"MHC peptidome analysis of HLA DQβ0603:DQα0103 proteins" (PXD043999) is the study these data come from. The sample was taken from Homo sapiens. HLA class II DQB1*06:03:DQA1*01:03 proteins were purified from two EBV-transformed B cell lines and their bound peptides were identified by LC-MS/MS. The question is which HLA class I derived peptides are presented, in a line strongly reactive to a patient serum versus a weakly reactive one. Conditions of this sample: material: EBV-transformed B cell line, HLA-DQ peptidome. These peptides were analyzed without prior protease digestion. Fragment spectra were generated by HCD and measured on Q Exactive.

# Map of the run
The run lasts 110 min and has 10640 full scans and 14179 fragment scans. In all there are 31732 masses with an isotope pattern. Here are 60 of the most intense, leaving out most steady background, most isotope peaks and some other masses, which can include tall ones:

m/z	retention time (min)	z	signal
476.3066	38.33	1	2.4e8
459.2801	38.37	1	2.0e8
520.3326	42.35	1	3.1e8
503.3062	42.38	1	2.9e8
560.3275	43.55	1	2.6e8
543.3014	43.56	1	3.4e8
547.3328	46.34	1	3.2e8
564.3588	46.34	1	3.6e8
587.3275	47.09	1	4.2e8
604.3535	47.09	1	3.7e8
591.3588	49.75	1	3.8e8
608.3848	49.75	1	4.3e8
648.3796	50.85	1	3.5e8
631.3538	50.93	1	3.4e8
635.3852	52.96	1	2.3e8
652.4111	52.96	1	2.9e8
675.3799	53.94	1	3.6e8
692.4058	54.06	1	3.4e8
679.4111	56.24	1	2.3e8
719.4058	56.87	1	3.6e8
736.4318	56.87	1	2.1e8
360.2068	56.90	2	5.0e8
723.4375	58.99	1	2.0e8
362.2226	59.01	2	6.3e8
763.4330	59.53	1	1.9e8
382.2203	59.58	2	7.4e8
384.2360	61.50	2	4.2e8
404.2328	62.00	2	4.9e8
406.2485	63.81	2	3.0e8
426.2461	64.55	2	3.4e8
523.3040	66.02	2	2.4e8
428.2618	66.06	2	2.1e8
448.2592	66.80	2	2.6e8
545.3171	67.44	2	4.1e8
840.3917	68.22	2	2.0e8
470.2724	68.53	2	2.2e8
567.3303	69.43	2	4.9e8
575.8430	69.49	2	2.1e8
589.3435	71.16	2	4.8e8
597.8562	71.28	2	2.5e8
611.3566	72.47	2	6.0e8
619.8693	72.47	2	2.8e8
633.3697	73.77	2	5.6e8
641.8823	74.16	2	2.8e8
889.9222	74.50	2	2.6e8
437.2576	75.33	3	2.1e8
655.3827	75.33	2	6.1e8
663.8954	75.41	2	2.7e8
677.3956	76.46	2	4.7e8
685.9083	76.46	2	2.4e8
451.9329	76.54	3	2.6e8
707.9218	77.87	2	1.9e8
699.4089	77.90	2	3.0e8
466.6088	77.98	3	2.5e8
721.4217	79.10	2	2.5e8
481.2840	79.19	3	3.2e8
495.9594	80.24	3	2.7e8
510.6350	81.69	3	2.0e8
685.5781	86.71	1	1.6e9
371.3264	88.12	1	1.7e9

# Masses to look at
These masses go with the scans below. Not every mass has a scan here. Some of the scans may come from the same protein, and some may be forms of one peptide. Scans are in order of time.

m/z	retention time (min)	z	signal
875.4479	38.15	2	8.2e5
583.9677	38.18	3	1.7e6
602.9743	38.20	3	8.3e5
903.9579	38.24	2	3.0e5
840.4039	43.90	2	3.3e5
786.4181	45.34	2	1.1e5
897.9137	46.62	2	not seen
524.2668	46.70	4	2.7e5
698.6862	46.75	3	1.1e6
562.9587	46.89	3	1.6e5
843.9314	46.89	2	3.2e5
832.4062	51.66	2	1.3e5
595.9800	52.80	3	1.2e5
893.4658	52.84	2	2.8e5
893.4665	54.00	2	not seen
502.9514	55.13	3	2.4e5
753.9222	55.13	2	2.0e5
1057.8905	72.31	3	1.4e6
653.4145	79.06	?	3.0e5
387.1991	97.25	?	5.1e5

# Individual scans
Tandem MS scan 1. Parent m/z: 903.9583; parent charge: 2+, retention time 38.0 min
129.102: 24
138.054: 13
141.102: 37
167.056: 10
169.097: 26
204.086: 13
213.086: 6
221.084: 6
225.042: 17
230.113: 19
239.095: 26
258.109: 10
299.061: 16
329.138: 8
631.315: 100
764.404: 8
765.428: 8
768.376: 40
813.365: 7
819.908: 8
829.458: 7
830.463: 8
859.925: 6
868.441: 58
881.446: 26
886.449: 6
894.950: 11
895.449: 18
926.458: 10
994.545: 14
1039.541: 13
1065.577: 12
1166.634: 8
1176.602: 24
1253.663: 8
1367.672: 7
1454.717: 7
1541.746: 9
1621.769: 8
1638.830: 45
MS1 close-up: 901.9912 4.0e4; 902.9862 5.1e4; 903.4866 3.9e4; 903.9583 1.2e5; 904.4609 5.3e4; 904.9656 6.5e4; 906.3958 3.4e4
Top hit: APPSSNSTAILHPSSRQG, confident, 99%
Marked peaks: 141.10: a2, 169.10: b2, 631.32: y6, 768.38: y7, 813.37: b9, 819.91: y16^2, 859.93: y17-NH3^2, 868.44: y17^2, 894.95: parent-H2O^2, 895.45: parent-NH3^2, 926.46: b10, 994.55: y9, 1039.54: b11, 1065.58: y10, 1166.63: y11, 1176.60: b12, 1253.66: y12, 1454.72: y14, 1638.83: y16

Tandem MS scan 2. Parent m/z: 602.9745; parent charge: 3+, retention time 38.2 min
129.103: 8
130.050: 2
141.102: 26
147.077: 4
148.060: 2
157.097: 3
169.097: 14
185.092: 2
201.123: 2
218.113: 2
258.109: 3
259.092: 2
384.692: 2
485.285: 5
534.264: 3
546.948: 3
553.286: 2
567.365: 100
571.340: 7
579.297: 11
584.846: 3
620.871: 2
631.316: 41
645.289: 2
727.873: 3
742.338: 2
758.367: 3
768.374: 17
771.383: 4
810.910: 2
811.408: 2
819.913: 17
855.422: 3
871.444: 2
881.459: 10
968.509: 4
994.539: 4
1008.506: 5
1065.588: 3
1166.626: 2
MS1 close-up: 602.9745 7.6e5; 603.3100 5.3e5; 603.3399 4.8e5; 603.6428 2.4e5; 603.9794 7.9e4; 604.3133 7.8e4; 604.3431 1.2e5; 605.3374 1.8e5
The same neutral mass as scan 1, in a different charge state and at about the same time. Shared peaks include scan 1's b2, y6, y7, y9, y10, y11 and y16^2.
Top hit: APPSSNSTAILHPSSRQG, confident, 99%
Marked peaks: 141.10: a2, 157.10: PS-CO internal, 169.10: b2, 185.09: PS internal, 384.69: y7^2, 534.26: y5, 546.95: y16^3, 579.30: y17^3, 631.32: y6, 727.87: y14^2, 742.34: b8, 768.37: y7, 771.38: y15^2, 810.91: y16-H2O^2, 811.41: y16-NH3^2, 819.91: y16^2, 881.46: y8, 994.54: y9, 1065.59: y10, 1166.63: y11

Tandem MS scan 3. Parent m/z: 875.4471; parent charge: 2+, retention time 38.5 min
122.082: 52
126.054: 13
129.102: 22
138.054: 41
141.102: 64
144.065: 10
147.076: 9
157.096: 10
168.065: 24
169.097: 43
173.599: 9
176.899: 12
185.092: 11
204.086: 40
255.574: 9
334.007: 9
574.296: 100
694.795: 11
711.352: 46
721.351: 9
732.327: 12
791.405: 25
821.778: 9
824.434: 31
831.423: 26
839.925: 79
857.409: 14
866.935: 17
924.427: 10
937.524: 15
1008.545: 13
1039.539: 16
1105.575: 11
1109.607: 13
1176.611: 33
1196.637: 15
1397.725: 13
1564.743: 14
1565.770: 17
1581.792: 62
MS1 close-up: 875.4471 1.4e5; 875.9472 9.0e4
Compared with scan 2, this peptide measures about 57.02 Da lighter. Shared peaks include scan 2's b2. Moved by the same mass: scan 2's y6 to 574.30 (y5 here), y7 to 711.35 (y6 here), y8 to 824.43 (y7 here), y9 to 937.52 (y8 here), y10 to 1008.55 (y9 here).
Top hit: APPSSNSTAILHPSSRQ, confident, 99%
Marked peaks: 141.10: a2, 147.08: y1, 157.10: PS-CO internal, 169.10: b2, 185.09: PS internal, 574.30: y5, 711.35: y6, 791.41: y15^2, 824.43: y7, 831.42: y16-NH3^2, 839.93: y16^2, 866.94: parent-NH3^2, 937.52: y8, 1008.55: y9, 1039.54: b11, 1109.61: y10, 1176.61: b12, 1196.64: y11, 1397.73: y13, 1564.74: y15-NH3, 1581.79: y15

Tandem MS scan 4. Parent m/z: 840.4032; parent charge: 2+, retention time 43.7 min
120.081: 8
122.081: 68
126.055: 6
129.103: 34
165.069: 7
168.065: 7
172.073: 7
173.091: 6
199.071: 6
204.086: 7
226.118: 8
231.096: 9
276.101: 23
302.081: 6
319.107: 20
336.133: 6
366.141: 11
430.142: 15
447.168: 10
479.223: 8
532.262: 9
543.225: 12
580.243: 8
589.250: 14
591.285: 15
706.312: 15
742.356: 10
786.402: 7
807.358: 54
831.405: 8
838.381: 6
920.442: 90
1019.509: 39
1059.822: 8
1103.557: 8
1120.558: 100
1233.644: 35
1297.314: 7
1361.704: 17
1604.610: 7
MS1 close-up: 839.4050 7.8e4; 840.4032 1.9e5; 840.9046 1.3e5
Top hit: GNM(ox)QLTVLTDRSQGGS, confident, 99%
Marked peaks: 172.07: b2, 276.10: M(ox)Q internal, 302.08: b3-NH3, 319.11: b3, 430.14: b4-NH3, 447.17: b4, 543.23: b5-NH3, 591.29: y6, 706.31: y7, 742.36: b7-H2O, 807.36: y8, 831.41: parent-H2O^2, 920.44: y9, 1019.51: y10, 1120.56: y11, 1233.64: y12, 1361.70: y13

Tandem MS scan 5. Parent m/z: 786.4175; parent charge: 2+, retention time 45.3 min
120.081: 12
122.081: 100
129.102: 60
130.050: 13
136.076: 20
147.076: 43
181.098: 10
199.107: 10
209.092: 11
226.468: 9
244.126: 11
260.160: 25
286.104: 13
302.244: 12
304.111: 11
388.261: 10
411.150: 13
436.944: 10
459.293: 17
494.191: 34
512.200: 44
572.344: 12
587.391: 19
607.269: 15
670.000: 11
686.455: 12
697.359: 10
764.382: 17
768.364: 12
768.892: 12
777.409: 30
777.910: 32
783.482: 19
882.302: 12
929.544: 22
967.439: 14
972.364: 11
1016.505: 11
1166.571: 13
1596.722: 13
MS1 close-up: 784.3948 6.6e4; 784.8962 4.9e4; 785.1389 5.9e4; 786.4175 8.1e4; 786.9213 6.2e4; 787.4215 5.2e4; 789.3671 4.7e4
Top hit: EPSDTIENVKAKIQ, confident, 99%
Marked peaks: 130.05: y1-NH3, 147.08: y1, 199.11: a2, 209.09: b2-H2O, 260.16: y2, 388.26: y3, 411.15: b4-H2O, 459.29: y4, 512.20: b5-H2O, 572.34: y10^2, 587.39: y5, 686.46: y6, 777.41: parent-H2O^2, 777.91: parent-NH3^2, 783.48: y7-NH3, 929.54: y8, 967.44: b9-H2O, 1166.57: b11-H2O

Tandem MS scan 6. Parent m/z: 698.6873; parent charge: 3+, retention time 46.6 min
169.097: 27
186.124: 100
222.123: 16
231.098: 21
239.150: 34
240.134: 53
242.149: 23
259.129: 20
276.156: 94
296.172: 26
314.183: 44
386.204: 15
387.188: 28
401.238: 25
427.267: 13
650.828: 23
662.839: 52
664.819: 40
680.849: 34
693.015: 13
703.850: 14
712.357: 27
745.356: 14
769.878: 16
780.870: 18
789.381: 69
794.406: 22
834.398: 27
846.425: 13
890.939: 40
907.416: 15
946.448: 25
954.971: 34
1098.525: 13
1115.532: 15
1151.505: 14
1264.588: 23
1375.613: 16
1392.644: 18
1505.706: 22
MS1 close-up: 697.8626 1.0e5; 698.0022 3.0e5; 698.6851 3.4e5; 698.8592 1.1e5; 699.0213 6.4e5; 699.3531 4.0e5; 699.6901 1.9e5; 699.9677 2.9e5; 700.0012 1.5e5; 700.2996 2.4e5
Top hit: GKQLEDGRTLSDYNIQKE, probable, 90%
Marked peaks: 169.10: b2-NH3, 186.12: b2, 242.15: QL internal, 259.13: y2-NH3, 276.16: y2, 296.17: b3-H2O, 314.18: b3, 386.20: y3-H2O, 387.19: y3-NH3, 427.27: b4, 650.83: b12^2, 693.02: parent-NH3^3, 703.85: y12-NH3^2, 712.36: y12^2, 769.88: y13^2, 780.87: b14-NH3^2, 789.38: b14^2, 794.41: y6, 834.40: y14^2, 890.94: y15^2, 946.45: y16-NH3^2, 954.97: y16^2

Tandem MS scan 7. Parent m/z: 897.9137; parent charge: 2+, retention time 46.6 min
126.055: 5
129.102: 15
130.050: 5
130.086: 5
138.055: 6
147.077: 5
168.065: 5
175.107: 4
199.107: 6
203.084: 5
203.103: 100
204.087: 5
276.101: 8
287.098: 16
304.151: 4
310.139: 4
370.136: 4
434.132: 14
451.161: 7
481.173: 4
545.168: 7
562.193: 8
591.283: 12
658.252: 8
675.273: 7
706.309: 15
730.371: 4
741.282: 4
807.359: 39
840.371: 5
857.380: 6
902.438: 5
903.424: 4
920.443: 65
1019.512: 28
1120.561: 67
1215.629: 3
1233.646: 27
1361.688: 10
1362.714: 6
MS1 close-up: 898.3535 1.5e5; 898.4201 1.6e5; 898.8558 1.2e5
Against scan 4, this peptide measures about 115.02 Da heavier. The peaks in common include scan 4's y6, y7, y8, y9, y10, y11, y12 and y13. Moved by the same mass: scan 4's b2 to 287.10 (b3 here), b3 to 434.13 (b4 here), b4 to 562.19 (b5 here).
Top hit: DGNM(ox)QLTVLTDRSQGGS, confident, 99%
Marked peaks: 276.10: M(ox)Q internal, 287.10: b3, 370.14: b4-CH4SO, 434.13: b4, 545.17: b5-NH3, 562.19: b5, 591.28: y6, 658.25: b6-NH3, 675.27: b6, 706.31: y7, 807.36: y8, 857.38: b8-H2O, 902.44: y9-H2O, 903.42: y9-NH3, 920.44: y9, 1019.51: y10, 1120.56: y11, 1215.63: y12-H2O, 1233.65: y12, 1361.69: y13

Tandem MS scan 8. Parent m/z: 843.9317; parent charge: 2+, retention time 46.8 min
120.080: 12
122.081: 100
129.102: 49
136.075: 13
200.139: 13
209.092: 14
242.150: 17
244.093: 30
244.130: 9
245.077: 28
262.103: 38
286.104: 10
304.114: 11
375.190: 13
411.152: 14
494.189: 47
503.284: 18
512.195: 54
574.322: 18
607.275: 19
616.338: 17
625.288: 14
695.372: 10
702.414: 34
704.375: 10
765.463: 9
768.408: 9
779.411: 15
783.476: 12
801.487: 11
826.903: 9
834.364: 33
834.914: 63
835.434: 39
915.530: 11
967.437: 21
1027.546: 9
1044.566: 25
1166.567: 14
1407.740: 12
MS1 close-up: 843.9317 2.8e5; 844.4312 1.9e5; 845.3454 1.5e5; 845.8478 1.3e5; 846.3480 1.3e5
Against scan 5, this peptide measures about 115.03 Da heavier. Moved by the same mass: scan 5's y1 to 262.10 (y2 here), y2 to 375.19 (y3 here), y3 to 503.28 (y4 here), y4 to 574.32 (y5 here), y5 to 702.41 (y6 here).
Top hit: EPSDTIENVKAKIQD, confident, 99%
Marked peaks: 200.14: KA internal, 209.09: b2-H2O, 242.15: IQ internal, 244.09: y2-H2O, 245.08: y2-NH3, 262.10: y2, 286.10: SDT-H2O internal, 304.11: SDT internal, 375.19: y3, 411.15: b4-H2O, 503.28: y4, 512.20: b5-H2O, 574.32: y5, 625.29: b6-H2O, 702.41: y6, 704.38: b13-H2O^2, 768.41: b14-H2O^2, 779.41: y14^2, 783.48: y7-H2O, 801.49: y7, 834.91: parent-H2O^2, 915.53: y8, 967.44: b9-H2O, 1027.55: y9-NH3, 1044.57: y9, 1166.57: b11-H2O, 1407.74: b13-H2O

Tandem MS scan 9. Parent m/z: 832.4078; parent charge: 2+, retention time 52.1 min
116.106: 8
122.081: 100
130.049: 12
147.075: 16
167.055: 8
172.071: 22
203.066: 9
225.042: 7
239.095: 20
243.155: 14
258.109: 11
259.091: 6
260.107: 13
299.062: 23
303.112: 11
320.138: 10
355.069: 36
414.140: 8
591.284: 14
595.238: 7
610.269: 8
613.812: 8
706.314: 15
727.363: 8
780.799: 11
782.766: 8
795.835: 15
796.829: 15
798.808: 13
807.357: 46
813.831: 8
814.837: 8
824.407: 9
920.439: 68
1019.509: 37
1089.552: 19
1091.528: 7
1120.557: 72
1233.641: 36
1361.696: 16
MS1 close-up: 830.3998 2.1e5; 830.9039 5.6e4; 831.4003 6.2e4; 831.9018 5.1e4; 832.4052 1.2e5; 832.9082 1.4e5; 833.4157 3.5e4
Relative to scan 4, the neutral mass is about 15.99 Da lighter. Shared peaks include scan 4's y6, y7, y8, y9, y10, y11, y12 and y13. Shifted by that mass: that scan's b3 to 303.11.
Top hit: GNMQLTVLTDRSQGGS, confident, 99%
Marked peaks: 172.07: b2, 260.11: MQ internal, 303.11: b3, 414.14: b4-NH3, 591.28: y6, 706.31: y7, 807.36: y8, 920.44: y9, 1019.51: y10, 1120.56: y11, 1233.64: y12, 1361.70: y13

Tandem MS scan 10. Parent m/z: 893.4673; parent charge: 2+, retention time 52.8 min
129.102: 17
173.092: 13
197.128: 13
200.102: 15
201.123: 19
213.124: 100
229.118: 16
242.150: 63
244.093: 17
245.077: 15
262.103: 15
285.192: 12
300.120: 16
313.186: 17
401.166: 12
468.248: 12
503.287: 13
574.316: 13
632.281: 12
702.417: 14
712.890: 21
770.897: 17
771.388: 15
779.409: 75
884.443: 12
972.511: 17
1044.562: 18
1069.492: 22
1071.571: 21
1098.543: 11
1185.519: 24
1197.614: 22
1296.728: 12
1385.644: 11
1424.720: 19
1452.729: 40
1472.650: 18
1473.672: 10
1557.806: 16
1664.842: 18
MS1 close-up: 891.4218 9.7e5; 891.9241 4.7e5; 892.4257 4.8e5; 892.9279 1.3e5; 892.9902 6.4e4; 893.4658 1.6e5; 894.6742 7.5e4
Compared with scan 8, the neutral mass is about 99.07 Da heavier. The peaks in common include scan 8's y2, y4, y5, y6, y9 and y14^2.
Top hit: VEPSDTIENVKAKIQD, probable, 90%
Marked peaks: 201.12: a2, 229.12: b2, 244.09: y2-H2O, 245.08: y2-NH3, 262.10: y2, 300.12: PSD internal, 401.17: PSDT internal, 503.29: y4, 574.32: y5, 702.42: y6, 770.90: y14-NH3^2, 779.41: y14^2, 884.44: parent-H2O^2, 1044.56: y9, 1557.81: y14

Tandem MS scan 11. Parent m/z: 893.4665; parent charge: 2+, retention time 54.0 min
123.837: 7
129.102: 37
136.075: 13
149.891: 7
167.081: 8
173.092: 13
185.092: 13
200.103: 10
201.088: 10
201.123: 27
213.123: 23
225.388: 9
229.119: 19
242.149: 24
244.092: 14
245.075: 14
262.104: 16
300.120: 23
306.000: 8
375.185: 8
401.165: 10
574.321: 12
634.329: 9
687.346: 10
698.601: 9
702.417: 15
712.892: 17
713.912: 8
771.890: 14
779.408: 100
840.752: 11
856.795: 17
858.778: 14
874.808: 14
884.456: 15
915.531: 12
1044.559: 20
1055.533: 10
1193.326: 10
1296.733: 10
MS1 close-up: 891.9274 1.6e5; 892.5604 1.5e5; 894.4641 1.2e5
The same precursor as scan 10. The peaks in common include scan 10's b2, y2, y5, y6, y9 and y14^2.
Top hit: VEPSDTIENVKAKIQD, probable, 90%
Marked peaks: 167.08: PS-H2O internal, 185.09: PS internal, 201.12: a2, 229.12: b2, 242.15: IQ internal, 244.09: y2-H2O, 245.08: y2-NH3, 262.10: y2, 300.12: PSD internal, 375.19: y3, 401.17: PSDT internal, 574.32: y5, 702.42: y6, 779.41: y14^2, 884.46: parent-H2O^2, 915.53: y8, 1044.56: y9

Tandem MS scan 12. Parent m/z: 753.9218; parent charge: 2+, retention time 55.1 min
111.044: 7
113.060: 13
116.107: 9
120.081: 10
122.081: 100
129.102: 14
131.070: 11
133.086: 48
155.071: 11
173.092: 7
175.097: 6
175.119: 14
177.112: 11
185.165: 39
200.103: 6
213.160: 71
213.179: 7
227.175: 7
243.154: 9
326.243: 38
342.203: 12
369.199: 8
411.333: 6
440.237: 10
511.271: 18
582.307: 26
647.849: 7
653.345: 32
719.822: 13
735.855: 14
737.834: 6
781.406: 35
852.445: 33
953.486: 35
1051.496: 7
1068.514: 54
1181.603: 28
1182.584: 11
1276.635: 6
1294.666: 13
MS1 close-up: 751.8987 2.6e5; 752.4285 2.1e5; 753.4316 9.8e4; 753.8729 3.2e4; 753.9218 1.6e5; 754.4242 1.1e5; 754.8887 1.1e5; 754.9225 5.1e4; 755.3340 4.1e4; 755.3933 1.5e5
Top hit: LVLLDTAQAAAAGHR, confident, 99%
Marked peaks: 173.09: TA internal, 175.12: y1, 185.17: a2, 200.10: AQ internal, 213.16: b2, 227.18: LL internal, 326.24: b3, 342.20: LLD internal, 369.20: y3, 440.24: y4, 511.27: y5, 582.31: y6, 647.85: y13^2, 653.35: y7, 781.41: y8, 852.45: y9, 953.49: y10, 1051.50: y11-NH3, 1068.51: y11, 1181.60: y12, 1294.67: y13

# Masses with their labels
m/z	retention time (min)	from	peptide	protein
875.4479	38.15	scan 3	APPSSNSTAILHPSSRQ	KCNN3
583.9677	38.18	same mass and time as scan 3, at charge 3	APPSSNSTAILHPSSRQ	KCNN3
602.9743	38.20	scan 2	APPSSNSTAILHPSSRQG	KCNN3
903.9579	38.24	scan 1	APPSSNSTAILHPSSRQG	KCNN3
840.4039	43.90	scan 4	GNM(ox)QLTVLTDRSQGGS	MAN2B1
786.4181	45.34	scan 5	EPSDTIENVKAKIQ	UBA52 (or a close relative)
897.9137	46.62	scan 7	DGNM(ox)QLTVLTDRSQGGS	MAN2B1
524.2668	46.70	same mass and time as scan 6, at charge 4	GKQLEDGRTLSDYNIQKE	UBA52 (or a close relative)
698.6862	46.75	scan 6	GKQLEDGRTLSDYNIQKE	UBA52 (or a close relative)
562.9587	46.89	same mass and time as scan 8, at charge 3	EPSDTIENVKAKIQD	UBA52 (or a close relative)
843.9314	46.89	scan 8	EPSDTIENVKAKIQD	UBA52 (or a close relative)
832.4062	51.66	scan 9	GNMQLTVLTDRSQGGS	MAN2B1
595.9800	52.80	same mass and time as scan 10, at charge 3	VEPSDTIENVKAKIQD	UBA52 (or a close relative)
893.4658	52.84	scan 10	VEPSDTIENVKAKIQD	UBA52 (or a close relative)
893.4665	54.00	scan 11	VEPSDTIENVKAKIQD	UBA52 (or a close relative)
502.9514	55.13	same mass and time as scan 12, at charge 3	LVLLDTAQAAAAGHR	MAN2B1
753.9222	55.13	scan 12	LVLLDTAQAAAAGHR	MAN2B1
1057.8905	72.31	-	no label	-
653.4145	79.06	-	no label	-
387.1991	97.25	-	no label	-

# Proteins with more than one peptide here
- Scans 1, 2 and 3: 2 peptides of Small conductance calcium-activated potassium channel protein 3 (KCNN3, Q9UGI6). These scans cover residues 110-127 of its 731 residues.
- Scans 4, 7, 9 and 12: 3 peptides of Lysosomal alpha-mannosidase (MAN2B1, O00754). These scans cover residues 786-802 and 843-857 of its 1011 residues.
- Scans 5, 6, 8, 10 and 11: 4 peptides of Ubiquitin-ribosomal protein eL40 fusion protein (UBA52, P62987). These scans cover residues 17-32 and 47-64 of its 128 residues. Each could also come from a close relative.